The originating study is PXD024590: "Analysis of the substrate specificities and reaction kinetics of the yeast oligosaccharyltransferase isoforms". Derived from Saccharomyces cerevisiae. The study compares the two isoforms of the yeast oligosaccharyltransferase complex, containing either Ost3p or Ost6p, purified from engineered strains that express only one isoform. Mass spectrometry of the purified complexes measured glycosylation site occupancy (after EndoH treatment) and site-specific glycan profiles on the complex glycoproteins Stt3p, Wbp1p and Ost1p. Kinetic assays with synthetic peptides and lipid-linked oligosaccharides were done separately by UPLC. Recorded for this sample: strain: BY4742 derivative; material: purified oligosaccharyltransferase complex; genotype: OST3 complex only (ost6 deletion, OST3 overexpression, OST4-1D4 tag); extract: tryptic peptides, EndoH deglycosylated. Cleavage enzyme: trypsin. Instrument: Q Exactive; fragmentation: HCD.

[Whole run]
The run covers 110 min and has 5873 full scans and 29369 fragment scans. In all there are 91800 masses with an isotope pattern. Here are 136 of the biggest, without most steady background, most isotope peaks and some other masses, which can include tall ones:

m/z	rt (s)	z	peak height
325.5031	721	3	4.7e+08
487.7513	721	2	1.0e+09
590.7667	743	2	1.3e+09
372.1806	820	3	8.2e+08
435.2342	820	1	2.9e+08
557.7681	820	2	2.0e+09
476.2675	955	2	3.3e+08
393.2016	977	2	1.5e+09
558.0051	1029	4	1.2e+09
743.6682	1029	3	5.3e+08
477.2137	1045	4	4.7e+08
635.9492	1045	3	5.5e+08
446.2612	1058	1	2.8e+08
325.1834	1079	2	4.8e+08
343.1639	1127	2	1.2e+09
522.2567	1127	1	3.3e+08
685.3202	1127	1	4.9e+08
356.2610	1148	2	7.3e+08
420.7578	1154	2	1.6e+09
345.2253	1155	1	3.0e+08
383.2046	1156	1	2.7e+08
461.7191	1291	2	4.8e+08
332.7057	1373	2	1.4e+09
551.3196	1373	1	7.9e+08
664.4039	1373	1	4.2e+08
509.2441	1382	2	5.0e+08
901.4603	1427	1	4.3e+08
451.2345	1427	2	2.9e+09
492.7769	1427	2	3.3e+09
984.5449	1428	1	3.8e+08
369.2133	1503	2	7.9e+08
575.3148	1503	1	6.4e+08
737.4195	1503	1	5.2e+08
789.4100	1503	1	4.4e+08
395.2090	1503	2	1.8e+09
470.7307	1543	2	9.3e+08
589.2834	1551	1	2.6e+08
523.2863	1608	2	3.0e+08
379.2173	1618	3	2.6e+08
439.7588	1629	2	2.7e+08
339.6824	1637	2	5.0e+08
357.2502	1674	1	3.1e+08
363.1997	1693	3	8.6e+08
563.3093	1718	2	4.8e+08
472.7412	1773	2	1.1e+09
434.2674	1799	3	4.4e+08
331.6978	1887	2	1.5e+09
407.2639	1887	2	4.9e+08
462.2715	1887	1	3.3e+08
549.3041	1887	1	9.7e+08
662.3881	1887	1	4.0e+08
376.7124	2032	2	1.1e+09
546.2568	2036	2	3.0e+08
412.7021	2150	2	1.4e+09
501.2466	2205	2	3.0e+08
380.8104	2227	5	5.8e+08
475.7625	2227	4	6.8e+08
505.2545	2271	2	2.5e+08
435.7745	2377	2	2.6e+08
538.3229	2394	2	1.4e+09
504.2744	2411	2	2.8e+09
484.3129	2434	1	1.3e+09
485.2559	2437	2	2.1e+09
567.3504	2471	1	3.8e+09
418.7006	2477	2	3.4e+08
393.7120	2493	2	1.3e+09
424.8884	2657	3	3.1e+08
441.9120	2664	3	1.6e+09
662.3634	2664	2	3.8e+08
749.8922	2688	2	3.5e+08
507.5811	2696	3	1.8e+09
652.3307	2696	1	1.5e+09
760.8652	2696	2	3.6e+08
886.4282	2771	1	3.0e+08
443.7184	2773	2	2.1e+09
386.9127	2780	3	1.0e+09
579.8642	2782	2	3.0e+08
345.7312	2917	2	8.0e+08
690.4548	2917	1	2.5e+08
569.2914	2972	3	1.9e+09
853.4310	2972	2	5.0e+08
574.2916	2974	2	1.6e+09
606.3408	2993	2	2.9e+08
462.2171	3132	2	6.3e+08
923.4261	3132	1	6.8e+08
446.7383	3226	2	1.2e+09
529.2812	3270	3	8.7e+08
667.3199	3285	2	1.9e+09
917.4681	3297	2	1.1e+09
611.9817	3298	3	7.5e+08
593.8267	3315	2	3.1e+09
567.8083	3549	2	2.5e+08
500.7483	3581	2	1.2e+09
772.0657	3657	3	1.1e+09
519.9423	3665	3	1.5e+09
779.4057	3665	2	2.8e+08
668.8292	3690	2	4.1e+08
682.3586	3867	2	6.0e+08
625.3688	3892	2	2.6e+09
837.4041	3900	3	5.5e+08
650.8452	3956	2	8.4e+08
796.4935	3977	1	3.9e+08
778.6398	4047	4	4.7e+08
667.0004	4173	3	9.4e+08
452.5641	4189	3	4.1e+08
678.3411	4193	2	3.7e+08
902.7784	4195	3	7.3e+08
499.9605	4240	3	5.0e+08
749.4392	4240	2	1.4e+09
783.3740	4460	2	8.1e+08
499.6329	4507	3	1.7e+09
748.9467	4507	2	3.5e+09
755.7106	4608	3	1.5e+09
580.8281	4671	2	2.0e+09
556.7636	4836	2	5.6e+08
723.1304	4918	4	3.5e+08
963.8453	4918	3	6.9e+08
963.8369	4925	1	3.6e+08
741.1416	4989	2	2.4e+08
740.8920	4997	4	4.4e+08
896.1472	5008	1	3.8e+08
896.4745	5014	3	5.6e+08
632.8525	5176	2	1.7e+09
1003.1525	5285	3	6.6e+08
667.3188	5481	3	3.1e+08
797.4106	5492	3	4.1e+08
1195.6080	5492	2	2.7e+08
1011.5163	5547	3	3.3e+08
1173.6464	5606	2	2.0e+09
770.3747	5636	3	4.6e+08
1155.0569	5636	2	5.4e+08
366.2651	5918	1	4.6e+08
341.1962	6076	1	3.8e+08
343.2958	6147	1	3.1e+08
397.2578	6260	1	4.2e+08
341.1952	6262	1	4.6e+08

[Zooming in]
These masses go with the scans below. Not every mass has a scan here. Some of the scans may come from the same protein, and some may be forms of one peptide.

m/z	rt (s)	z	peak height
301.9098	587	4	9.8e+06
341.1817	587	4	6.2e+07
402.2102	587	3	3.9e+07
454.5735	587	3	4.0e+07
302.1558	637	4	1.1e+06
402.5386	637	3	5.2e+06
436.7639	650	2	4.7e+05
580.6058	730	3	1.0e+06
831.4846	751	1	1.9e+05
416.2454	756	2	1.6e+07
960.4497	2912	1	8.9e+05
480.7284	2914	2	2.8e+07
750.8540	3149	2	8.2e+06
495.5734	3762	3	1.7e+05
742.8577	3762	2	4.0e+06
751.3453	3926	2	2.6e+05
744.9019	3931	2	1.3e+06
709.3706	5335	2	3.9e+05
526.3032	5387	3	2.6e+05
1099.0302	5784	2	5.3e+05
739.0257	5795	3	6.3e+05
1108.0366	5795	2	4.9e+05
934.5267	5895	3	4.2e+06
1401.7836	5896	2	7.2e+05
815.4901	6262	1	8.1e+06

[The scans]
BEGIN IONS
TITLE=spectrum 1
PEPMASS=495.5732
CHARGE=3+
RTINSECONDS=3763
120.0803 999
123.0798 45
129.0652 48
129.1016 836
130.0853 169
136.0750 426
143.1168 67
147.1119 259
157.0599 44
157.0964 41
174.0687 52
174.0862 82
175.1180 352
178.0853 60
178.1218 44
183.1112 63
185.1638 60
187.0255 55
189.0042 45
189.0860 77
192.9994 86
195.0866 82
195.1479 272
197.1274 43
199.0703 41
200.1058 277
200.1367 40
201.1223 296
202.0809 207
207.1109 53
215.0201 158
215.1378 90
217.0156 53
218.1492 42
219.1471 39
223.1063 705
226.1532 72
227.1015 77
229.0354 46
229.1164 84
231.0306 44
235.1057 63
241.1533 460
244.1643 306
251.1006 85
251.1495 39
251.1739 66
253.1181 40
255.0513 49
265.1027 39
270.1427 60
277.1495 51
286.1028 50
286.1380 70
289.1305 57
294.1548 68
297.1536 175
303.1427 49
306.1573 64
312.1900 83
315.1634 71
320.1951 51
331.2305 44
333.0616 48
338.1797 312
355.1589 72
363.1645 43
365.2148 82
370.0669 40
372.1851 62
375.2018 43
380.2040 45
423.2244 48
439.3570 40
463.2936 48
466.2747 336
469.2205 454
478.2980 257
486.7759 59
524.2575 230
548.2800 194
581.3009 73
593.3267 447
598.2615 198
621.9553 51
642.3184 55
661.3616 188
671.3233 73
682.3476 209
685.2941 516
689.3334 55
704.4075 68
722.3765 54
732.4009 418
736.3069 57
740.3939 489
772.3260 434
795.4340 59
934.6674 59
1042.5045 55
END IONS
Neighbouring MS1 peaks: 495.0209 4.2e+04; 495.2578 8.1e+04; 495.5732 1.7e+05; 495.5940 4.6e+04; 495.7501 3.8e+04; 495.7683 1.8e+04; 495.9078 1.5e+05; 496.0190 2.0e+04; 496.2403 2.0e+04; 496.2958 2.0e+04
Call: NSIGVELSSEYMR [99%]
Protein: Phosphatidylethanolamine N-methyltransferase (CHO2, P05374)
Peak annotations: 685.2941 (y5); 469.2205 (y3); 772.3260 (y6); 136.0750 (immonium Y); 175.1180 (y1); 202.0809 (b2); 598.2615 (y4); 297.1536 (b3-H2O); 174.0862 (a2); 355.1589 (b4-NH3); 315.1634 (b3); 286.1380 (int(GVE)); 306.1573 (y2); 372.1851 (b4); 289.1305 (y2-NH3); 642.3184 (y11++)

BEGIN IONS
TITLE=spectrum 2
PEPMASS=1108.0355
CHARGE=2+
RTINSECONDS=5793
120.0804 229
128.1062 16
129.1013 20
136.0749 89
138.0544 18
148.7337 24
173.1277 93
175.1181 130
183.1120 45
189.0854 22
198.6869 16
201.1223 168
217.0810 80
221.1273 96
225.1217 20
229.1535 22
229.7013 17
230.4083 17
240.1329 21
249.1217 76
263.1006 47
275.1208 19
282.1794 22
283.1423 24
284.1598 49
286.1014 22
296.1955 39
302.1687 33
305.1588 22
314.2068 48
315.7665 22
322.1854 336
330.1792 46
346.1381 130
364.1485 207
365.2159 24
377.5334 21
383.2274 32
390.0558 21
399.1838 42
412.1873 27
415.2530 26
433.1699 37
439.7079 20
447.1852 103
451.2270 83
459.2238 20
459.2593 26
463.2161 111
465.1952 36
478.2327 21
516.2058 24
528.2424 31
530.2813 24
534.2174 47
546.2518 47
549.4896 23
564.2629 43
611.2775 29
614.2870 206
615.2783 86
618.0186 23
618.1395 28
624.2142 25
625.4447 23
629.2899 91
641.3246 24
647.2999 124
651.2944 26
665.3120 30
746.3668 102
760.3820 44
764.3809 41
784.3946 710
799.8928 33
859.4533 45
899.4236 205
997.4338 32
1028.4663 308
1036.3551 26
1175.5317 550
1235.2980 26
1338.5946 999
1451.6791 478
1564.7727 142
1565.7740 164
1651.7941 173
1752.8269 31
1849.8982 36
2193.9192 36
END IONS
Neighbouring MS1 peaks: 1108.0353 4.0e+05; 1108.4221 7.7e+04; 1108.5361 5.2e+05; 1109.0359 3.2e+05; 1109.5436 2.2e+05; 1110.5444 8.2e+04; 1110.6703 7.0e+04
Call: VTFDTSLLYFEN[Deamidated]GIYEFR [99%]
Protein: Phosphatidylethanolamine N-methyltransferase (CHO2, P05374)
Peak annotations: 1338.5946 (y10); 784.3946 (y6); 1175.5317 (y9); 1451.6791 (y11); 322.1854 (y2); 1028.4663 (y8); 120.0804 (immonium F); 364.1485 (int(TFD)); 614.2870 (y4); 899.4236 (y7); 1651.7941 (y13); 201.1223 (b2); 1565.7740 (y12 isotope); 1564.7727 (y12); 175.1181 (y1); 346.1381 (int(TFD-H2O)); 463.2161 (b4); 746.3668 (b7-H2O); 221.1273 (int(TF-CO)); 173.1277 (a2); 136.0749 (immonium Y); 451.2270 (y3); 217.0810 (int(DT)); 249.1217 (int(TF)); 284.1598 (int(TSL-H2O)); 314.2068 (int(SLL)); 546.2518 (b5-H2O); 263.1006 (int(FD)); 330.1792 (b3-H2O); 859.4533 (b8-H2O); 183.1120 (b2-H2O); 564.2629 (b5); 764.3809 (b7); 296.1955 (int(SLL-H2O)); 465.1952 (int(TFDT)); 302.1687 (int(TSL)); 1752.8269 (y14); 651.2944 (b6); 415.2530 (int(TSLL)); 305.1588 (y2-NH3); 189.0854 (int(TS))

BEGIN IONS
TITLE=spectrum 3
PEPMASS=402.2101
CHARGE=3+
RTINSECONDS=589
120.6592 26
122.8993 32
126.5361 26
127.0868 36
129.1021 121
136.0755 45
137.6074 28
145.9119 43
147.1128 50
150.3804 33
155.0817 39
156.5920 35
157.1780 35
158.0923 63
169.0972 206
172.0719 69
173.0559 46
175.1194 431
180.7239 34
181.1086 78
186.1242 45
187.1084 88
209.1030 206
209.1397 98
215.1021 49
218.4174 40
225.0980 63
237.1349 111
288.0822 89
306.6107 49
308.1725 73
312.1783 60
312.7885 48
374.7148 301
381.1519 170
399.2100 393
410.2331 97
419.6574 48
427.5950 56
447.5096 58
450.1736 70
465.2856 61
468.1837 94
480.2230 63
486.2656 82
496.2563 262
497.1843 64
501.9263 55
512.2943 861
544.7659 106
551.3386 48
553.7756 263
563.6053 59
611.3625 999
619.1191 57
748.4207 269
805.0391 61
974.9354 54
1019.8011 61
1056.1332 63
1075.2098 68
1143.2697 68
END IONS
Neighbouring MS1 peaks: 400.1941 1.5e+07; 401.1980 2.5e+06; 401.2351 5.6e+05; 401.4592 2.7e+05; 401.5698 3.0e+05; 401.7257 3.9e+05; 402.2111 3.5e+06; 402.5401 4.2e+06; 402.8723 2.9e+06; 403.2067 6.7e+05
Call: VNGDAHVISHR [99%]
Protein: Phosphatidylethanolamine N-methyltransferase (CHO2, P05374)
Peak annotations: 611.3625 (y5); 512.2943 (y4); 175.1194 (y1); 399.2100 (y3); 374.7148 (y6++); 748.4207 (y6); 496.2563 (y9++); 209.1030 (int(AH)); 381.1519 (int(GDAH)); 237.1349 (int(HV)); 544.7659 (y10-NH3++); 209.1397 (int(HV-CO)); 410.2331 (y7++); 181.1086 (int(AH-CO)); 308.1725 (int(AHV)); 172.0719 (int(NG)); 158.0923 (y1-NH3); 225.0980 (int(SH)); 312.1783 (y2); 173.0559 (int(GD)); 186.1242 (a2); 156.5920 (y2++)

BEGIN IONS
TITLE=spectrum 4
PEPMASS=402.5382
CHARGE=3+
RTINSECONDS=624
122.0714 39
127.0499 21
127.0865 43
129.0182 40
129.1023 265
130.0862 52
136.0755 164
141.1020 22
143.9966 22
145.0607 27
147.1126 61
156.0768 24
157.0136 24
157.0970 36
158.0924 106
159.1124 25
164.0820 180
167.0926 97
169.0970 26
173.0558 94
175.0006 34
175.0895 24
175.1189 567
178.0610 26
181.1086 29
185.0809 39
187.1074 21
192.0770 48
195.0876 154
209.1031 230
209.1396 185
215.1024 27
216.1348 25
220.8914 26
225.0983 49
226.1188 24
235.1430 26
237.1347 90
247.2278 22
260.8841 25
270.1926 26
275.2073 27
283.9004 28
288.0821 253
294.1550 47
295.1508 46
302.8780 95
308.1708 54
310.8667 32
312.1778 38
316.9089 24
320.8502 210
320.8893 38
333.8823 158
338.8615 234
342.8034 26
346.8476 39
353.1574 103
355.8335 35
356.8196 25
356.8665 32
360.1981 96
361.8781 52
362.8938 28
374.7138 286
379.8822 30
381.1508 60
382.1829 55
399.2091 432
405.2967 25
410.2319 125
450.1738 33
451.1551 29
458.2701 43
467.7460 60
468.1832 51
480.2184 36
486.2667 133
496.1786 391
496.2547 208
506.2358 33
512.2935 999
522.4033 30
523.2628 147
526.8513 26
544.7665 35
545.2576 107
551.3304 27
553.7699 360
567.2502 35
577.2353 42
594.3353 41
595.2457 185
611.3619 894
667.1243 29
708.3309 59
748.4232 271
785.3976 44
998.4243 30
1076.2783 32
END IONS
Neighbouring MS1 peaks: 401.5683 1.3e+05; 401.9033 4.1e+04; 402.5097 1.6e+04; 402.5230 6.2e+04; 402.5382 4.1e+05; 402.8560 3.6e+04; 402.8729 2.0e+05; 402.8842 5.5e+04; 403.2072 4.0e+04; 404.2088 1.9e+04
Compared with scan 3, the neutral mass is about 0.98 Da heavier. The peaks in common include scan 3's y2, y3, y4, y5, y6, y6++, y7++ and y9++.
Call: VN[Deamidated]GDAHVISHR [99%]
Protein: Phosphatidylethanolamine N-methyltransferase (CHO2, P05374)
Peak annotations: 512.2935 (y4); 611.3619 (y5); 175.1189 (y1); 399.2091 (y3); 553.7699 (y10++); 374.7138 (y6++); 748.4232 (y6); 288.0821 (int(N[Deamidated]GD)); 209.1031 (int(AH)); 496.2547 (y9++); 209.1396 (int(HV-CO)); 595.2457 (b6); 410.2319 (y7++); 545.2576 (y10-NH3++); 158.0924 (y1-NH3); 173.0558 (int(N[Deamidated]G)); 237.1347 (int(HV)); 381.1508 (int(GDAH)); 467.7460 (y8++); 382.1829 (y3-NH3); 308.1708 (int(AHV)); 225.0983 (int(SH)); 295.1508 (y2-NH3); 577.2353 (b6-H2O); 594.3353 (y5-NH3); 312.1778 (y2); 544.7665 (y10-H2O++); 567.2502 (a6); 181.1086 (int(AH-CO)); 215.1024 (b2); 145.0607 (int(N[Deamidated]G-CO)); 187.1074 (a2)

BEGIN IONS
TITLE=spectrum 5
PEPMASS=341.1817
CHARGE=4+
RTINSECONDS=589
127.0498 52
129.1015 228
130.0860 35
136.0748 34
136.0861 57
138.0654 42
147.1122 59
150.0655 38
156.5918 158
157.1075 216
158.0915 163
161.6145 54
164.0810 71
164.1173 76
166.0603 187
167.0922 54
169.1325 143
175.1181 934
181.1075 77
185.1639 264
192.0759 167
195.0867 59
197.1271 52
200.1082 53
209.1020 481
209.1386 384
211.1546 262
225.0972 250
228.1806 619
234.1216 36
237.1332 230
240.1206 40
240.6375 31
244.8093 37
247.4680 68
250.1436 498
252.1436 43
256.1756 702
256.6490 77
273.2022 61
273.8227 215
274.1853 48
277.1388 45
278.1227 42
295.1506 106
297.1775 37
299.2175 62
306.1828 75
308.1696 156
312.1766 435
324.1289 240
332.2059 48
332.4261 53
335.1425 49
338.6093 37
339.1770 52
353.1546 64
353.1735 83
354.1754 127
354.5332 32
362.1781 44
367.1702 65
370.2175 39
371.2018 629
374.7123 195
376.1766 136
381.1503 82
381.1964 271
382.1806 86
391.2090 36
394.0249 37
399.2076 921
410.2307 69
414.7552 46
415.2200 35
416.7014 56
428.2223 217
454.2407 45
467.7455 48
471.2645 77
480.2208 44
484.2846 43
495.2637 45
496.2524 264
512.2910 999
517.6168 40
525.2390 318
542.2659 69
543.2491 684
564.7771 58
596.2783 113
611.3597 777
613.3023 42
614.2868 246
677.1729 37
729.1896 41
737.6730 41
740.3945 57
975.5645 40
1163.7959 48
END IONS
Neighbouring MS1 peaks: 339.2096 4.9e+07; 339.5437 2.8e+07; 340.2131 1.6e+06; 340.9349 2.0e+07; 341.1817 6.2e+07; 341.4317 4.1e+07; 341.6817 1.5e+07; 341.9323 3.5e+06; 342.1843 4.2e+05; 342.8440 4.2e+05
Compared with scan 4, this peptide measures about 156.10 Da heavier. Recurring here: scan 4's y2, y3, y4, y5, y6++, y7++, y8++ and y9++. Shifted by that mass: that scan's b2 to 371.2018 (b3 here).
Call: RVN[Deamidated]GDAHVISHR [98%]
Protein: Phosphatidylethanolamine N-methyltransferase (CHO2, P05374)
Peak annotations: 512.2910 (y4); 175.1181 (y1); 399.2076 (y3); 611.3597 (y5); 256.1756 (b2); 543.2491 (b5); 371.2018 (b3); 228.1806 (a2); 250.1436 (y6+++); 209.1020 (int(AH)); 312.1766 (y2); 209.1386 (int(HV-CO)); 525.2390 (b5-H2O); 381.1964 (y3-H2O); 496.2524 (y9++); 225.0972 (int(SH)); 614.2868 (b6); 324.1289 (int(DAH)); 237.1332 (int(HV)); 428.2223 (b4); 157.1075 (y1-H2O); 273.8227 (y7+++); 374.7123 (y6++); 158.0915 (y1-NH3); 156.5918 (y2++); 308.1696 (int(AHV)); 376.1766 (b7++); 354.1754 (b3-NH3); 596.2783 (b6-H2O); 295.1506 (y2-NH3); 382.1806 (y3-NH3); 381.1503 (int(GDAH)); 256.6490 (y4++); 181.1075 (int(AH-CO)); 306.1828 (y5++); 410.2307 (y7++); 367.1702 (b7-H2O++); 416.7014 (b8-H2O++); 200.1082 (y3++); 467.7455 (y8++); 495.2637 (y4-NH3); 297.1775 (y5-H2O++)

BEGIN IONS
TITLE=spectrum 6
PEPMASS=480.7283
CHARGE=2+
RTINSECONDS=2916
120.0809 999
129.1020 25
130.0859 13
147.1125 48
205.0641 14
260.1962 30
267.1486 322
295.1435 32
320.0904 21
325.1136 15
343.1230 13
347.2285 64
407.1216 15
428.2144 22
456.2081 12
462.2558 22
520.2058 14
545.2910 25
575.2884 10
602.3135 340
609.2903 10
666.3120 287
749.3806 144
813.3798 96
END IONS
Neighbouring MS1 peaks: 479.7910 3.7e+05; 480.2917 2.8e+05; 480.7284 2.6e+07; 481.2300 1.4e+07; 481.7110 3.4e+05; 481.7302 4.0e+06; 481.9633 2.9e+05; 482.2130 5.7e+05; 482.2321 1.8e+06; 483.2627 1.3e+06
Call: FFGM[Oxidation]DSLK [99%]
Protein: Phosphatidylethanolamine N-methyltransferase (CHO2, P05374)
Peak annotations: 120.0809 (immonium F); 602.3135 (y6-CH4SO); 267.1486 (a2); 666.3120 (y6); 749.3806 (y7-CH4SO); 813.3798 (y7); 347.2285 (y3); 147.1125 (y1); 295.1435 (b2); 260.1962 (y2); 545.2910 (y5-CH4SO); 129.1020 (y1-H2O); 462.2558 (y4); 320.0904 (int(GM[Oxidation]D)); 407.1216 (int(GM[Oxidation]DS)); 205.0641 (int(GM[Oxidation])); 130.0859 (y1-NH3); 609.2903 (y5)

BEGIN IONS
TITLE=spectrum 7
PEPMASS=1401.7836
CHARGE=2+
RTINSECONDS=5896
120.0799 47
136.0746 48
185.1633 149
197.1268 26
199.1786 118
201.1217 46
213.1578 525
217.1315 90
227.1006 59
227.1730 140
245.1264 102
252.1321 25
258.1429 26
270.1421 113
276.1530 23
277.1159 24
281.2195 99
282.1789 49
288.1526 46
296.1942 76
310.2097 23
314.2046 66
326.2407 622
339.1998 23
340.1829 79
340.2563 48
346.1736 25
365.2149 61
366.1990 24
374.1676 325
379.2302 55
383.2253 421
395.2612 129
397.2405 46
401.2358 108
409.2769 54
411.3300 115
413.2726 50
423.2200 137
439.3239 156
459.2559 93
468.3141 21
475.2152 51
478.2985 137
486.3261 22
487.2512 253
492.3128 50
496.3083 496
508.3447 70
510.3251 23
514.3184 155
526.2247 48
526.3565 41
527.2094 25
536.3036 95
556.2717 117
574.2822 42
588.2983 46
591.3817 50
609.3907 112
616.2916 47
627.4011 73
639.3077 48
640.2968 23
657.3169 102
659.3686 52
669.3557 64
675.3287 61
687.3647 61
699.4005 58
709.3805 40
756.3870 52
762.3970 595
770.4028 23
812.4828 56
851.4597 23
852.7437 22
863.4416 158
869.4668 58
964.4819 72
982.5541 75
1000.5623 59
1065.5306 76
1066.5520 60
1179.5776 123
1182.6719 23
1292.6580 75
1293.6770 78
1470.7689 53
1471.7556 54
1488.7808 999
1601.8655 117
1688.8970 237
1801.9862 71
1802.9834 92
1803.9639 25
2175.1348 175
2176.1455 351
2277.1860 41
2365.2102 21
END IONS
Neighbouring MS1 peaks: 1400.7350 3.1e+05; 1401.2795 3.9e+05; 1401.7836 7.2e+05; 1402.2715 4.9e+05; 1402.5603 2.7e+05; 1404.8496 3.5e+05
Call: VLLISTPFEISLPVLNTTTPELFEK at M+1 [99%]
Protein: Phosphatidylethanolamine N-methyltransferase (CHO2, P05374)
Peak annotations: 1488.7808 (y13); 326.2407 (b3); 762.3970 (y6); 213.1578 (b2); 2176.1455 (y19 isotope); 374.1676 (int(PFE)); 487.2512 (int(PFEI)); 1688.8970 (y15); 2175.1348 (y19); 863.4416 (y7); 439.3239 (b4); 185.1633 (a2); 227.1730 (int(LL)); 423.2200 (y3); 1179.5776 (y10); 199.1786 (int(LL-CO)); 1601.8655 (y14); 411.3300 (a4); 609.3907 (b6-H2O); 245.1264 (int(PF)); 536.3036 (y4); 1802.9834 (y16 isotope); 217.1315 (int(PF-CO)); 340.1829 (int(PEL)); 296.1942 (int(LIS-H2O)); 1065.5306 (y9); 1292.6580 (y11); 982.5541 (b9-H2O); 627.4011 (b6); 964.4819 (y8); 1801.9862 (y16); 508.3447 (b5-H2O); 314.2046 (int(LIS)); 687.3647 (y12-H2O++); 1000.5623 (b9); 227.1006 (int(PE)); 1471.7556 (y13-NH3); 1470.7689 (y13-H2O); 475.2152 (int(TPFE)); 340.2563 (int(LLI)); 120.0799 (immonium F); 616.2916 (int(PELFE)); 397.2405 (int(SLPV)); 201.1217 (int(IS)); 574.2822 (int(PFEIS)); 526.3565 (b5); 258.1429 (y2-H2O); 197.1268 (int(PV)); 346.1736 (int(TPF)); 277.1159 (int(FE)); 1182.6719 (b11-H2O); 276.1530 (y2); 310.2097 (int(LPV))

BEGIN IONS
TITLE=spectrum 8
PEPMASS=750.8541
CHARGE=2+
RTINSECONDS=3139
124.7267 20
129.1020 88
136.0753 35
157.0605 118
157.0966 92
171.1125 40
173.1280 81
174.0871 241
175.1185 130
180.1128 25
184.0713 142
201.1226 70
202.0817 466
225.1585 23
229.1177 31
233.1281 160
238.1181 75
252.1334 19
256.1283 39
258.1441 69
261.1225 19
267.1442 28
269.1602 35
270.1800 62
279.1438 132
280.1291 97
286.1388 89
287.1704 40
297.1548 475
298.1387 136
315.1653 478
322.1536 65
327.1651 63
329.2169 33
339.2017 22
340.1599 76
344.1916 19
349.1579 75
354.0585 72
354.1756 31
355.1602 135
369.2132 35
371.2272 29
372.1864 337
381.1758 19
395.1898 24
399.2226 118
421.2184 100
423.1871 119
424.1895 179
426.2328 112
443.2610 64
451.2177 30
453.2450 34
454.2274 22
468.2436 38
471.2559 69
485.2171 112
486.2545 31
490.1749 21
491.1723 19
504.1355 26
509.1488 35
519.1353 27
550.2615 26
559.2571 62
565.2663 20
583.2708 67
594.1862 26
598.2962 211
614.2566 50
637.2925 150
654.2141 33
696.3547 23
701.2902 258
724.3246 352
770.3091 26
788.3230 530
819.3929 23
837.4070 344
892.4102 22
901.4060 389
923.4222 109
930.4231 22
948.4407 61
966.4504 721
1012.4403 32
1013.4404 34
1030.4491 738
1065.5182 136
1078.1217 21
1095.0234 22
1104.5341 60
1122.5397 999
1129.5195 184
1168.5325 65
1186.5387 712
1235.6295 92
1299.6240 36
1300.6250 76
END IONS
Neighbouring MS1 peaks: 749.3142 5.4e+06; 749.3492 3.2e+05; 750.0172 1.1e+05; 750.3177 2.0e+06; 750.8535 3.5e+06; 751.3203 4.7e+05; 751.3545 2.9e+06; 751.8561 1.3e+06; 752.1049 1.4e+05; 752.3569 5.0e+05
Relative to scan 1, the neutral mass is about 16.00 Da heavier. The peaks in common include scan 1's b2, b3, b4 and y1. Moved by the same mass: that scan's y2 to 322.1536, y3 to 485.2171, y4 to 614.2566, y5 to 701.2902, y6 to 788.3230.
Call: NSIGVELSSEYM[Oxidation]R [99%]
Protein: Phosphatidylethanolamine N-methyltransferase (CHO2, P05374)
Peak annotations: 1122.5397 (y10-CH4SO); 1030.4491 (y8); 966.4504 (y8-CH4SO); 1186.5387 (y10); 788.3230 (y6); 315.1653 (b3); 297.1548 (b3-H2O); 202.0817 (b2); 901.4060 (y7); 724.3246 (y6-CH4SO); 837.4070 (y7-CH4SO); 372.1864 (b4); 701.2902 (y5); 174.0871 (a2); 1129.5195 (y9); 637.2925 (y5-CH4SO); 184.0713 (b2-H2O); 1065.5182 (y9-CH4SO); 298.1387 (b3-NH3); 355.1602 (b4-NH3); 175.1185 (y1); 399.2226 (int(IGVE)); 485.2171 (y3); 421.2184 (y3-CH4SO); 157.0966 (int(GV)); 1235.6295 (y11-CH4SO); 286.1388 (int(GVE)); 129.1020 (int(GV-CO)); 173.1280 (int(SI-CO)); 201.1226 (int(SI)); 258.1441 (int(SIG)); 471.2559 (b5); 583.2708 (b6-NH3); 322.1536 (y2); 1168.5325 (y10-H2O); 443.2610 (a5); 270.1800 (int(IGV)); 614.2566 (y4); 287.1704 (a3); 171.1125 (int(IG)); 1299.6240 (y11); 136.0753 (immonium Y); 453.2450 (b5-H2O); 1013.4404 (y8-H2O isotope); 1012.4403 (y8-H2O); 229.1177 (int(VE)); 354.1756 (b4-H2O); 770.3091 (y6-H2O); 550.2615 (y4-CH4SO); 696.3547 (b7-NH3); 454.2274 (b5-NH3); 565.2663 (y9++); 344.1916 (a4)

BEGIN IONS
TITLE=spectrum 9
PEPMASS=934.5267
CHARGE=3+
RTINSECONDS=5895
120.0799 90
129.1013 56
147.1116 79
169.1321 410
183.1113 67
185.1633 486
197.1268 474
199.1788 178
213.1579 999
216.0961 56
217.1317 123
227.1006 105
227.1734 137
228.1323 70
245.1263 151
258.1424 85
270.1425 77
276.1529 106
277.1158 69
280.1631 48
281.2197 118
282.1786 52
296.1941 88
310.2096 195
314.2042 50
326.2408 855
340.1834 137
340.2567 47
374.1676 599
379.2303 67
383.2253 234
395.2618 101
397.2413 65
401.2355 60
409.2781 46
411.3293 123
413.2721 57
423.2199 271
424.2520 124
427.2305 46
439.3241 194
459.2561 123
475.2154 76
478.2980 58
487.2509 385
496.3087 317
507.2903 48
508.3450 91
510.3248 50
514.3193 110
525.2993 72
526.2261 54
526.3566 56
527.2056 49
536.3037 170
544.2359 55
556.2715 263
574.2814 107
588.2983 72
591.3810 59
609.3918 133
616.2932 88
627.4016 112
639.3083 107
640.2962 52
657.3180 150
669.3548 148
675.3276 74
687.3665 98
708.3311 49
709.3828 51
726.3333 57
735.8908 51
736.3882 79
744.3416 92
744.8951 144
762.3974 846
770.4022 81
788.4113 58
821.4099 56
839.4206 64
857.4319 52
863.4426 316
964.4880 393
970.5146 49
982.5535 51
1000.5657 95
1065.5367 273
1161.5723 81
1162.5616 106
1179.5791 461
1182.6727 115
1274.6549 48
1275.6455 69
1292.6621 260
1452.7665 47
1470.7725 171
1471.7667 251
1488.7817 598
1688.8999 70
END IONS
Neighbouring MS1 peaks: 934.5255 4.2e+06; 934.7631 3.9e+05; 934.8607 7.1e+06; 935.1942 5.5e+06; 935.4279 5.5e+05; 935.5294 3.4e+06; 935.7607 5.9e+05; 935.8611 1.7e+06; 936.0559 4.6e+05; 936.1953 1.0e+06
Call: VLLISTPFEISLPVLNTTTPELFEK [99%]
Protein: Phosphatidylethanolamine N-methyltransferase (CHO2, P05374)
Peak annotations: 213.1579 (b2); 326.2408 (b3); 762.3974 (y6); 374.1676 (int(PFE)); 1488.7817 (y13); 185.1633 (a2); 197.1268 (int(PV)); 1179.5791 (y10); 169.1321 (int(PV-CO)); 964.4880 (y8); 487.2509 (int(PFEI)); 863.4426 (y7); 1065.5367 (y9); 423.2199 (y3); 1292.6621 (y11); 1471.7667 (y13-NH3); 310.2096 (int(LPV)); 439.3241 (b4); 199.1788 (int(LL-CO)); 1470.7725 (y13-H2O); 536.3037 (y4); 245.1263 (int(PF)); 744.8951 (y13++); 340.1834 (int(PEL)); 227.1734 (int(LL)); 609.3918 (b6-H2O); 424.2520 (int(PVLN)); 217.1317 (int(PF-CO)); 411.3293 (a4); 1182.6727 (b11-H2O); 627.4016 (b6); 574.2814 (int(PFEIS)); 276.1529 (y2); 1162.5616 (y10-NH3); 227.1006 (int(PE)); 687.3665 (y12-H2O++); 1000.5657 (b9); 508.3450 (b5-H2O); 120.0799 (immonium F); 616.2932 (int(PELFE)); 296.1941 (int(LIS-H2O)); 258.1424 (y2-H2O); 1161.5723 (y10-H2O); 147.1116 (y1); 736.3882 (y13-NH3++); 475.2154 (int(TPFE)); 525.2993 (int(PVLNT)); 228.1323 (int(LN)); 1688.8999 (y15); 1275.6455 (y11-NH3); 277.1158 (int(FE)); 397.2413 (int(SLPV)); 129.1013 (y1-H2O); 216.0961 (int(NT)); 526.3566 (b5); 735.8908 (y13-H2O++); 982.5535 (b9-H2O); 314.2042 (int(LIS)); 1274.6549 (y11-H2O); 340.2567 (int(LLI))

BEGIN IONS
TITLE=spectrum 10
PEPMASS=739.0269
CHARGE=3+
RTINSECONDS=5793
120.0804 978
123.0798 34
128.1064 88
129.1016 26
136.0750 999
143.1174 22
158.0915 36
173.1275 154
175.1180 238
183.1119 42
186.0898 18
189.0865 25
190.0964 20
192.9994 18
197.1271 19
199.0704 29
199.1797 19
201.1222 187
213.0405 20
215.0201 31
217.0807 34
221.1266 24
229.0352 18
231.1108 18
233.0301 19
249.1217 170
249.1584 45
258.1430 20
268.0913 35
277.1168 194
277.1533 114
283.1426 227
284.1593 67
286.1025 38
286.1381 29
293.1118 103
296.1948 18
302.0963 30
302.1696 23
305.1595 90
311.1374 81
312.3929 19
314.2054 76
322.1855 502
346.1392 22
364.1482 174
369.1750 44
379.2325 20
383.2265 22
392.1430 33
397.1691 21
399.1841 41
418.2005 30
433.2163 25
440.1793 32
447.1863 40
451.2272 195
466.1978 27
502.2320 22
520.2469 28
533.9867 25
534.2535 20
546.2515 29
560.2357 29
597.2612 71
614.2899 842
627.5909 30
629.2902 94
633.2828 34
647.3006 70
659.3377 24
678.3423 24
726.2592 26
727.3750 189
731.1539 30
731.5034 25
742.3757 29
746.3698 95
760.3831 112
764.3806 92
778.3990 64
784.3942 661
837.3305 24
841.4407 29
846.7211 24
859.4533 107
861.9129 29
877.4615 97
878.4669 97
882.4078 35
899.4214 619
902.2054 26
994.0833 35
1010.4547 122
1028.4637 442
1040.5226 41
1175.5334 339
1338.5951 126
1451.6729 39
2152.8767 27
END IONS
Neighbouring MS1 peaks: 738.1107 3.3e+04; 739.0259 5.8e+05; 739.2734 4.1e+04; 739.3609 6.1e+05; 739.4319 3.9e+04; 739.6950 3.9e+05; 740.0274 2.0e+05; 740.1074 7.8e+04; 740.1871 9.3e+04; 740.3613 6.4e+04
The same neutral mass as scan 2, at another charge and at about the same time. Recurring here: that scan's y3, y4, y6, y7, y8, y9, y10 and y11.
Call: VTFDTSLLYFEN[Deamidated]GIYEFR [99%]
Protein: Phosphatidylethanolamine N-methyltransferase (CHO2, P05374)
Peak annotations: 136.0750 (immonium Y); 120.0804 (immonium F); 614.2899 (y4); 784.3942 (y6); 899.4214 (y7); 322.1855 (y2); 1028.4637 (y8); 1175.5334 (y9); 175.1180 (y1); 283.1426 (int(YF-CO)); 451.2272 (y3); 277.1168 (int(FE)); 727.3750 (y5); 201.1222 (b2); 364.1482 (int(TFD)); 249.1217 (int(TF)); 173.1275 (a2); 1338.5951 (y10); 1010.4547 (y8-H2O); 277.1533 (int(LY)); 859.4533 (b8-H2O); 293.1118 (int(YE)); 878.4669 (b8 isotope); 877.4615 (b8); 746.3698 (b7-H2O); 764.3806 (b7); 305.1595 (y2-NH3); 311.1374 (int(YF)); 314.2054 (int(SLL)); 597.2612 (y4-NH3); 284.1593 (int(TSL-H2O)); 249.1584 (int(LY-CO)); 183.1119 (b2-H2O); 1040.5226 (b9); 1451.6729 (y11); 158.0915 (y1-NH3); 633.2828 (b6-H2O); 217.0807 (int(DT)); 392.1430 (int(FEN[Deamidated])); 440.1793 (int(YFE)); 302.0963 (int(EN[Deamidated]G)); 546.2515 (b5-H2O); 199.0704 (int(DT-H2O)); 286.1381 (int(N[Deamidated]GI)); 433.2163 (y3-H2O); 189.0865 (int(TS)); 221.1266 (int(TF-CO)); 302.1696 (int(TSL)); 346.1392 (int(TFD-H2O)); 296.1948 (int(SLL-H2O)); 231.1108 (int(TF-H2O))

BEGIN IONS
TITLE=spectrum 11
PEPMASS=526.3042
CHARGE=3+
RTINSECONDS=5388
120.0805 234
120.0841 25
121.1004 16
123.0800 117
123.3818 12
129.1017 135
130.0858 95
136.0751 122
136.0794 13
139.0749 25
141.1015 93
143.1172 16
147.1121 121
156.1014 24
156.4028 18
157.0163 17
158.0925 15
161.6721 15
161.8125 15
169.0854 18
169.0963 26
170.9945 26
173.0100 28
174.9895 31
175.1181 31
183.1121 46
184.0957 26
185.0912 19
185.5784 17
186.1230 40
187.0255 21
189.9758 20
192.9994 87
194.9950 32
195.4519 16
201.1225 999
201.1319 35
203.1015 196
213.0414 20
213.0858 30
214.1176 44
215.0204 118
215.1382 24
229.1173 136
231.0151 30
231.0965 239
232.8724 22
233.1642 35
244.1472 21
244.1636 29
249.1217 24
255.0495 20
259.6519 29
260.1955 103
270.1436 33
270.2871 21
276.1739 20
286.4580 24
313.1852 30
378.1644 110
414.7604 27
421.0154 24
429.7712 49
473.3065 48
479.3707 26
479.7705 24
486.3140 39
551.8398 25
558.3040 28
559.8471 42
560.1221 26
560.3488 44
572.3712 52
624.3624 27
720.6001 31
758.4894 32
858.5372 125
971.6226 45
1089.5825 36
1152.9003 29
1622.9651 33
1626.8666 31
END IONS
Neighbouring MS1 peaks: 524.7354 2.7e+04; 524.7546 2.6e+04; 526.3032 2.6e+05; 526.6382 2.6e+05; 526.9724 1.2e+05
Call: DLTEFLTK[Carbamidomethyl]VNVLK [75%]
Protein: Phosphatidylethanolamine N-methyltransferase (CHO2, P05374), if the peptide is right
Peak annotations: 201.1225 (a2); 231.0965 (int(TE)); 120.0805 (immonium F); 203.1015 (int(TE-CO)); 229.1173 (b2); 129.1017 (y1-H2O); 858.5372 (y7); 147.1121 (y1); 378.1644 (int(TEF)); 260.1955 (y2); 130.0858 (y1-NH3); 572.3712 (y5); 429.7712 (y7++); 473.3065 (y4); 971.6226 (y8); 560.3488 (y9++ isotope); 214.1176 (int(VN)); 559.8471 (y9++); 186.1230 (int(VN-CO)); 486.3140 (y8++); 213.0858 (int(TE-H2O)); 313.1852 (int(VNV)); 624.3624 (y10++); 215.1382 (int(LT))

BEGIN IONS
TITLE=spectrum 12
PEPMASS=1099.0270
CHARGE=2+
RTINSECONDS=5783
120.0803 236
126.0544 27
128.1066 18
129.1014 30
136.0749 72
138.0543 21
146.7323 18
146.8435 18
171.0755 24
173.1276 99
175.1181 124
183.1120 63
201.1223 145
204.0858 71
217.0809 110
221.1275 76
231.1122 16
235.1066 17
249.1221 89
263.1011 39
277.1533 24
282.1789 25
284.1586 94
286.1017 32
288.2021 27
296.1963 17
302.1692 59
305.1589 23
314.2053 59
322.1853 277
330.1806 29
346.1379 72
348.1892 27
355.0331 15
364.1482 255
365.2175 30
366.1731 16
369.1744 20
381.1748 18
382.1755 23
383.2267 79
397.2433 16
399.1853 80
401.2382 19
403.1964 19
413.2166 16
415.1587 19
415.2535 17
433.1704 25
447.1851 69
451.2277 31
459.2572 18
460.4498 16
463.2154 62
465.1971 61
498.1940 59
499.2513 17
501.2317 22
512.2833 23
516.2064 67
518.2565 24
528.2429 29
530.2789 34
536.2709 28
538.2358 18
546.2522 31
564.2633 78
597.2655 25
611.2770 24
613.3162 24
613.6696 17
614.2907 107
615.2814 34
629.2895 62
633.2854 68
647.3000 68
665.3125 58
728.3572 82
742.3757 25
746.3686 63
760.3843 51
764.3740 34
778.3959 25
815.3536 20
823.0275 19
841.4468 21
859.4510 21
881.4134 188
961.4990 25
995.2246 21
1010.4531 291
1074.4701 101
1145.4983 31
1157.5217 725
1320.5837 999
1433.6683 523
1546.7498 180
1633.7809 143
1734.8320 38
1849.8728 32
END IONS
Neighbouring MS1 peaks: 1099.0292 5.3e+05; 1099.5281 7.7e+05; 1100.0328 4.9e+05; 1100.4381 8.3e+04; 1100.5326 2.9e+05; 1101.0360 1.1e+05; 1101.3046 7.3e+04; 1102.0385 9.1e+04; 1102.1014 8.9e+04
Against scan 2, the neutral mass is about 18.02 Da lighter. The peaks in common include that scan's b2, b4, b5, b7, y1, y2, y3 and y4. Moved by the same mass: scan 2's y7 to 881.4134, y8 to 1010.4531, y9 to 1157.5217, y10 to 1320.5837, y11 to 1433.6683.
Call: VTFDTSLLYFEN[Ammonia-loss]GIYEFR [70%]
Protein: Phosphatidylethanolamine N-methyltransferase (CHO2, P05374), if the peptide is right
Peak annotations: 1320.5837 (y10); 1157.5217 (y9); 1433.6683 (y11); 1010.4531 (y8); 322.1853 (y2); 364.1482 (int(TFD)); 120.0803 (immonium F); 881.4134 (y7); 1546.7498 (y12); 201.1223 (b2); 1633.7809 (y13); 175.1181 (y1); 217.0809 (int(DT)); 614.2907 (y4); 173.1276 (a2); 284.1586 (int(TSL-H2O)); 249.1221 (int(TF)); 564.2633 (b5); 221.1275 (int(TF-CO)); 346.1379 (int(TFD-H2O)); 136.0749 (immonium Y); 633.2854 (b6-H2O); 746.3686 (b7-H2O); 183.1120 (b2-H2O); 463.2154 (b4); 465.1971 (int(TFDT)); 302.1692 (int(TSL)); 314.2053 (int(SLL)); 263.1011 (int(FD)); 1734.8320 (y14); 764.3740 (b7); 546.2522 (b5-H2O); 451.2277 (y3); 330.1806 (b3-H2O); 536.2709 (a5); 348.1892 (b3); 597.2655 (y4-NH3); 277.1533 (int(LY)); 305.1589 (y2-NH3); 859.4510 (b8-H2O); 296.1963 (int(SLL-H2O)); 415.2535 (int(TSLL)); 235.1066 (int(FD-CO)); 231.1122 (int(TF-H2O))

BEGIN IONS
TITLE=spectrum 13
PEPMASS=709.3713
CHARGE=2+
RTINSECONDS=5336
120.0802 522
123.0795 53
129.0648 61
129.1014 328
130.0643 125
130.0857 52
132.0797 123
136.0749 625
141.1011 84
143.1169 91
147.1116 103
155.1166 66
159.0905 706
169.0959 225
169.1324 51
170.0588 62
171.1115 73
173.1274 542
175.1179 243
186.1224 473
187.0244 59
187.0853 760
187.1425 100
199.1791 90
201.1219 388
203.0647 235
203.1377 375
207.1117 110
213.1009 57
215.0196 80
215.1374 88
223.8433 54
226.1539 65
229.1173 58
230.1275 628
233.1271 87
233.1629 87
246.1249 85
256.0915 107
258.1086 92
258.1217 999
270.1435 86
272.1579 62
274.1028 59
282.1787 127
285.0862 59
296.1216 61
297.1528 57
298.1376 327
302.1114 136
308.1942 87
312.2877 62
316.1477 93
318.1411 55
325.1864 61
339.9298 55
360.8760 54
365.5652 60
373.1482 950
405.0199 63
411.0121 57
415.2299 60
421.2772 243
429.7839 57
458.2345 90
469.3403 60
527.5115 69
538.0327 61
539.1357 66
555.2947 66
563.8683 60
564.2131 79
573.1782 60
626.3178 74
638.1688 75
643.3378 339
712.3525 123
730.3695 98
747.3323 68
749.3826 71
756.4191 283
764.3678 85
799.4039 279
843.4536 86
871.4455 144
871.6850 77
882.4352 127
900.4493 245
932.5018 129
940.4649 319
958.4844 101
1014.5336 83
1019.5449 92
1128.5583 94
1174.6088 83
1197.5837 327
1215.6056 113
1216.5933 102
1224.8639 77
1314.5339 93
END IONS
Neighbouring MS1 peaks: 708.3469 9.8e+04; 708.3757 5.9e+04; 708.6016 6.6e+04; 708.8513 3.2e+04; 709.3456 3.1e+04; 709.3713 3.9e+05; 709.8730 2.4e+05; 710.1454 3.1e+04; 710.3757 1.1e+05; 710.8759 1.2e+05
Call: AWDIK[Carbamidomethyl]QTLDSLA [75%]
Protein: Phosphatidylethanolamine N-methyltransferase (CHO2, P05374), if the peptide is right
Peak annotations: 258.1217 (b2); 373.1482 (b3); 159.0905 (immonium W); 230.1275 (a2); 203.1377 (y2); 298.1376 (int(LDS-H2O)); 1197.5837 (b10-H2O); 799.4039 (b6); 900.4493 (b7); 932.5018 (y8); 882.4352 (b7-H2O); 1128.5583 (b9); 316.1477 (int(LDS)); 458.2345 (y8-NH3++); 272.1579 (y3-H2O); 415.2299 (int(K[Carbamidomethyl]QT))

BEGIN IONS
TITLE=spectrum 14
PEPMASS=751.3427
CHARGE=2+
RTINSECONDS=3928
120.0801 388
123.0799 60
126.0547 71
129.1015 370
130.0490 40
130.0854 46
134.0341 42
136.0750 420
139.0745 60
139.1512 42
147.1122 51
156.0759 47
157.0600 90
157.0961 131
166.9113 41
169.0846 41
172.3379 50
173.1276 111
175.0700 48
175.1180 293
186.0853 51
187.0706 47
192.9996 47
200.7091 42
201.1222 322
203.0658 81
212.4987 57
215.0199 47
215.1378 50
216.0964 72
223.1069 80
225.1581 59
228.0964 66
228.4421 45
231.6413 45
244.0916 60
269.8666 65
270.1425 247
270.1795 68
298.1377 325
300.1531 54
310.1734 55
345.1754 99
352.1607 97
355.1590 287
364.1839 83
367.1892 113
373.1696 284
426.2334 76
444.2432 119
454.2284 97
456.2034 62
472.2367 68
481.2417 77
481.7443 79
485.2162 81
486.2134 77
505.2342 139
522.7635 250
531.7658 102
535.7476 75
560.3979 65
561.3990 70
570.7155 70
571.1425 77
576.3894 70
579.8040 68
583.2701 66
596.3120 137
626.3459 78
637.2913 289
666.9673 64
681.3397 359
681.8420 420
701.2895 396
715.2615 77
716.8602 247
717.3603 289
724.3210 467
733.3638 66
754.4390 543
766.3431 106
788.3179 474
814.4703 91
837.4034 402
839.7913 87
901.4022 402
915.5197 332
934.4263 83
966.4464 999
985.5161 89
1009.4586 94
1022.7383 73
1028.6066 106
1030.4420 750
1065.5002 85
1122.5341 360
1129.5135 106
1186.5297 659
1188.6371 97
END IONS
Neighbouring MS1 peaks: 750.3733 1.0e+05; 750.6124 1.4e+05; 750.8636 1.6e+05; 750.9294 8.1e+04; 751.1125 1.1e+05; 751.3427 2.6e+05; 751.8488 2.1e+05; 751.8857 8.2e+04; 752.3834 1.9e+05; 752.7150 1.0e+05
Compared with scan 8, the neutral mass is about 0.98 Da heavier. Shared peaks include that scan's y1, y3, y5, y6, y7, y8, y9 and y10. Shifted by that mass: scan 8's b2 to 203.0658, b4 to 373.1696, b5 to 472.2367.
Call: N[Deamidated]SIGVELSSEYM[Oxidation]R [99%]
Protein: Phosphatidylethanolamine N-methyltransferase (CHO2, P05374)
Peak annotations: 966.4464 (y8-CH4SO); 1030.4420 (y8); 1186.5297 (y10); 788.3179 (y6); 724.3210 (y6-CH4SO); 136.0750 (immonium Y); 837.4034 (y7-CH4SO); 901.4022 (y7); 701.2895 (y5); 1122.5341 (y10-CH4SO); 298.1377 (b3-H2O); 175.1180 (y1); 637.2913 (y5-CH4SO); 355.1590 (b4-H2O); 373.1696 (b4); 444.2432 (a5); 1129.5135 (y9); 345.1754 (a4); 454.2284 (b5-H2O); 485.2162 (y3); 203.0658 (b2); 472.2367 (b5); 270.1795 (int(IGV)); 583.2701 (b6-H2O); 175.0700 (a2)

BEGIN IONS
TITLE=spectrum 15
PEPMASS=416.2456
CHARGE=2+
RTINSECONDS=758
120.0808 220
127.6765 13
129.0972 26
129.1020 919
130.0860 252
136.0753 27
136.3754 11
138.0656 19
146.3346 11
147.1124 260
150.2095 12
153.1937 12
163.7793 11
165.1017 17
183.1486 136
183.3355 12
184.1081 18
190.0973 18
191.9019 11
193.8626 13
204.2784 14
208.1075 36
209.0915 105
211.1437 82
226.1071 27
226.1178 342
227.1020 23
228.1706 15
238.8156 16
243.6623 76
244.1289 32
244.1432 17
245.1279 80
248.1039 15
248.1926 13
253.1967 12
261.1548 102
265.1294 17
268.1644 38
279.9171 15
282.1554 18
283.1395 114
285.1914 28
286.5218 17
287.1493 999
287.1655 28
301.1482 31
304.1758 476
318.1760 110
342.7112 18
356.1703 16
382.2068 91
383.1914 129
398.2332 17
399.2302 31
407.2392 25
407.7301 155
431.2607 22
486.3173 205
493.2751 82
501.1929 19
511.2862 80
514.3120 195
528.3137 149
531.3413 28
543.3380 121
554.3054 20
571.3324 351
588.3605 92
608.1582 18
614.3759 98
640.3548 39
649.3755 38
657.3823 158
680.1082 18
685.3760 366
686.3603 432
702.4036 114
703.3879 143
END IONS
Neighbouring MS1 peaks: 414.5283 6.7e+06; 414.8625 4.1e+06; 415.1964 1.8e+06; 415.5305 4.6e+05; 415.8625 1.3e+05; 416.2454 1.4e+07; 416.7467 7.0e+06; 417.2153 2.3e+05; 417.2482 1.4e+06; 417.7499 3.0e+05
Call: FRPLGNK [99%]
Protein: Phosphatidylethanolamine N-methyltransferase (CHO2, P05374)
Peak annotations: 287.1493 (b2-NH3); 129.1020 (y1-H2O); 304.1758 (b2); 685.3760 (b6); 571.3324 (b5); 147.1124 (y1); 130.0860 (y1-NH3); 120.0808 (immonium F); 486.3173 (a4); 514.3120 (b4); 657.3823 (a6); 407.7301 (prec-NH3++); 528.3137 (y5); 183.1486 (int(PL-CO)); 543.3380 (a5); 318.1760 (y3); 261.1548 (y2); 382.2068 (int(PLGN)); 211.1437 (int(PL)); 511.2862 (y5-NH3); 268.1644 (int(PLG)); 244.1289 (y2-NH3); 301.1482 (y3-NH3); 407.2392 (prec-H2O++); 431.2607 (y4); 554.3054 (b5-NH3); 342.7112 (y6++)

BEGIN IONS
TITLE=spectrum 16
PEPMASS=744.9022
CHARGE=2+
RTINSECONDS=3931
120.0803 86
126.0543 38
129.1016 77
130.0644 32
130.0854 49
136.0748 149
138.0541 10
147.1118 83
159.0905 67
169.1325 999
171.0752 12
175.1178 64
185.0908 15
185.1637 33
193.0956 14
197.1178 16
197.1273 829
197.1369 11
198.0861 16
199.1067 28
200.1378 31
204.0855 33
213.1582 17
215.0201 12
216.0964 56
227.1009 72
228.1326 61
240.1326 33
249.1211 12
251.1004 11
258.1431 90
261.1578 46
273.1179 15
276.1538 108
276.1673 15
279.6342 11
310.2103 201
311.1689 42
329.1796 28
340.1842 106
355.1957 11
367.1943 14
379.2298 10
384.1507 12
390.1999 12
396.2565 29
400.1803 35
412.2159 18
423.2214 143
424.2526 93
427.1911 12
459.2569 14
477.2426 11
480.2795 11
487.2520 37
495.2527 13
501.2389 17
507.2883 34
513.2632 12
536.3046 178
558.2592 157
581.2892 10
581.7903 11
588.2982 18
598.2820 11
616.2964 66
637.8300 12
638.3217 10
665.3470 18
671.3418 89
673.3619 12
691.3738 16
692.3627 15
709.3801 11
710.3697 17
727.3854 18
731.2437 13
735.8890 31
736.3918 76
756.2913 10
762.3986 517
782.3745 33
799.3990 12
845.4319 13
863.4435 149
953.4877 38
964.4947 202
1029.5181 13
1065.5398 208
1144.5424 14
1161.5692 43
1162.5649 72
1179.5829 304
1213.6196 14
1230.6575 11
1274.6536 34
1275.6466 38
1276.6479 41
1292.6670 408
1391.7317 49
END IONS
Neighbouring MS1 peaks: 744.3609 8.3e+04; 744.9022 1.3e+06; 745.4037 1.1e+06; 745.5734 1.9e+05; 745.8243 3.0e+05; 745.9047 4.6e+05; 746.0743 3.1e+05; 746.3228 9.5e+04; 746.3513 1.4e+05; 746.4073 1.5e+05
Against scan 9, this peptide measures about 1312.77 Da lighter. Recurring here: that scan's y3, y4, y6, y7, y8, y9, y10 and y11.
Call: PVLNTTTPELFEK [99%]
Protein: Phosphatidylethanolamine N-methyltransferase (CHO2, P05374)
Peak annotations: 169.1325 (a2); 197.1273 (b2); 762.3986 (y6); 1292.6670 (y11); 1179.5829 (y10); 1065.5398 (y9); 964.4947 (y8); 310.2103 (b3); 536.3046 (y4); 863.4435 (y7); 423.2214 (y3); 276.1538 (y2); 340.1842 (int(PEL)); 424.2526 (b4); 258.1431 (y2-H2O); 120.0803 (immonium F); 147.1118 (y1); 129.1016 (y1-H2O); 227.1009 (int(PE)); 1162.5649 (y10-NH3); 616.2964 (int(PELFE)); 228.1326 (int(LN)); 216.0964 (int(NT)); 130.0854 (y1-NH3); 1391.7317 (y12); 261.1578 (int(LF)); 1161.5692 (y10-H2O); 311.1689 (int(LNT-H2O)); 1276.6479 (y11-NH3 isotope); 1275.6466 (y11-NH3); 953.4877 (b9); 487.2520 (int(PELF)); 507.2883 (b5-H2O); 1274.6536 (y11-H2O); 185.1637 (int(VL-CO)); 735.8890 (prec-H2O++); 200.1378 (int(LN-CO)); 396.2565 (a4); 199.1067 (int(TP)); 329.1796 (int(LNT)); 665.3470 (y5); 213.1582 (int(VL)); 710.3697 (b7-NH3); 198.0861 (int(NT-H2O)); 845.4319 (y7-H2O); 637.8300 (y11-H2O++); 390.1999 (int(ELF)); 709.3801 (b7-H2O); 581.7903 (y10-H2O++ isotope); 638.3217 (y11-NH3++); 581.2892 (y10-H2O++)

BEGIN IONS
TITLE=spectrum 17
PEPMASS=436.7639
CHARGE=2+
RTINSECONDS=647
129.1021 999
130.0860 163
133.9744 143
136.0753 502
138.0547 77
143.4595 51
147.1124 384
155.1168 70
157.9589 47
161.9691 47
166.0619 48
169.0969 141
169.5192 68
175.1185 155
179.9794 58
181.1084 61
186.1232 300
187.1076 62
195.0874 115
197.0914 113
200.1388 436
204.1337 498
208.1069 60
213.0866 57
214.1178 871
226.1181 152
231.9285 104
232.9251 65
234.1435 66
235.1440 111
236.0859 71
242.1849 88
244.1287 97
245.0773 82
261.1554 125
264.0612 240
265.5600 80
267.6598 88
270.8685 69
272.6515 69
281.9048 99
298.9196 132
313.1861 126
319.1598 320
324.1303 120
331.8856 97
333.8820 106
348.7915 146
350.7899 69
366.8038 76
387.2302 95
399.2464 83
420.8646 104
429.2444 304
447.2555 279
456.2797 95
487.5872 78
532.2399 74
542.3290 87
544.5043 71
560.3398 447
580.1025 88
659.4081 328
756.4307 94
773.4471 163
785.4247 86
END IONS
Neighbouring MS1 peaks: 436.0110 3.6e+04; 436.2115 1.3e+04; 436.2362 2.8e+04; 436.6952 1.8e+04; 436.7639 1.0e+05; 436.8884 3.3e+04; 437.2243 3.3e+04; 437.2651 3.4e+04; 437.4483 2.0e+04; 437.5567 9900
Call: VNVLKDGK [99%]
Protein: Phosphatidylethanolamine N-methyltransferase (CHO2, P05374)
Peak annotations: 129.1021 (y1-H2O); 214.1178 (b2); 204.1337 (y2); 560.3398 (y5); 147.1124 (y1); 659.4081 (y6); 319.1598 (y3); 429.2444 (y4-H2O); 186.1232 (a2); 447.2555 (y4); 130.0860 (y1-NH3); 773.4471 (y7); 313.1861 (b3); 197.0914 (b2-NH3); 244.1287 (int(KD)); 387.2302 (y7++); 456.2797 (int(VLKD)); 756.4307 (y7-NH3); 242.1849 (int(LK)); 542.3290 (y5-H2O); 187.1076 (y2-NH3)

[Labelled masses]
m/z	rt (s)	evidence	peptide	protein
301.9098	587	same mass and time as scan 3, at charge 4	VNGDAHVISHR	CHO2
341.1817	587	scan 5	RVN[Deamidated]GDAHVISHR	CHO2
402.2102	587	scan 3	VNGDAHVISHR	CHO2
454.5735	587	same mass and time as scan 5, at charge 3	RVN[Deamidated]GDAHVISHR	CHO2
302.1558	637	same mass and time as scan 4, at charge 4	VN[Deamidated]GDAHVISHR	CHO2
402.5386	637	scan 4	VN[Deamidated]GDAHVISHR	CHO2
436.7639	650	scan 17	VNVLKDGK	CHO2
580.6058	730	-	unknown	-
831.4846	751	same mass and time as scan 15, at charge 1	FRPLGNK	CHO2
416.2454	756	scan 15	FRPLGNK	CHO2
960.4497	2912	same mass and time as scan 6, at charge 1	FFGM[Oxidation]DSLK	CHO2
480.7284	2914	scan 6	FFGM[Oxidation]DSLK	CHO2
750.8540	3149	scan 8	NSIGVELSSEYM[Oxidation]R	CHO2
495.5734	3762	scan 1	NSIGVELSSEYMR	CHO2
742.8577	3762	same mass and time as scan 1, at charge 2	NSIGVELSSEYMR	CHO2
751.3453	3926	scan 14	N[Deamidated]SIGVELSSEYM[Oxidation]R	CHO2
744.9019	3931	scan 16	PVLNTTTPELFEK	CHO2
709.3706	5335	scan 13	AWDIK[Carbamidomethyl]QTLDSLA (uncertain)	CHO2, if the peptide is right
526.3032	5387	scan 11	DLTEFLTK[Carbamidomethyl]VNVLK (uncertain)	CHO2, if the peptide is right
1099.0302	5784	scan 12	VTFDTSLLYFEN[Ammonia-loss]GIYEFR (uncertain)	CHO2, if the peptide is right
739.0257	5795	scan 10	VTFDTSLLYFEN[Deamidated]GIYEFR	CHO2
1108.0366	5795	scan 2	VTFDTSLLYFEN[Deamidated]GIYEFR	CHO2
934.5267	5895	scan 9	VLLISTPFEISLPVLNTTTPELFEK	CHO2
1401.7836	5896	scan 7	VLLISTPFEISLPVLNTTTPELFEK at M+1	CHO2
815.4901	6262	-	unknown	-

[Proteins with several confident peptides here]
- Scans 1, 2, 3, 4, 5, 6, 7, 8, 9, 10, 14, 15, 16 and 17: 9 peptides of Phosphatidylethanolamine N-methyltransferase (CHO2, P05374). These scans cover residues 747-764, 773-797, 806-828 and 833-857 of its 869 residues. Scans 11, 12 and 13 may belong here too.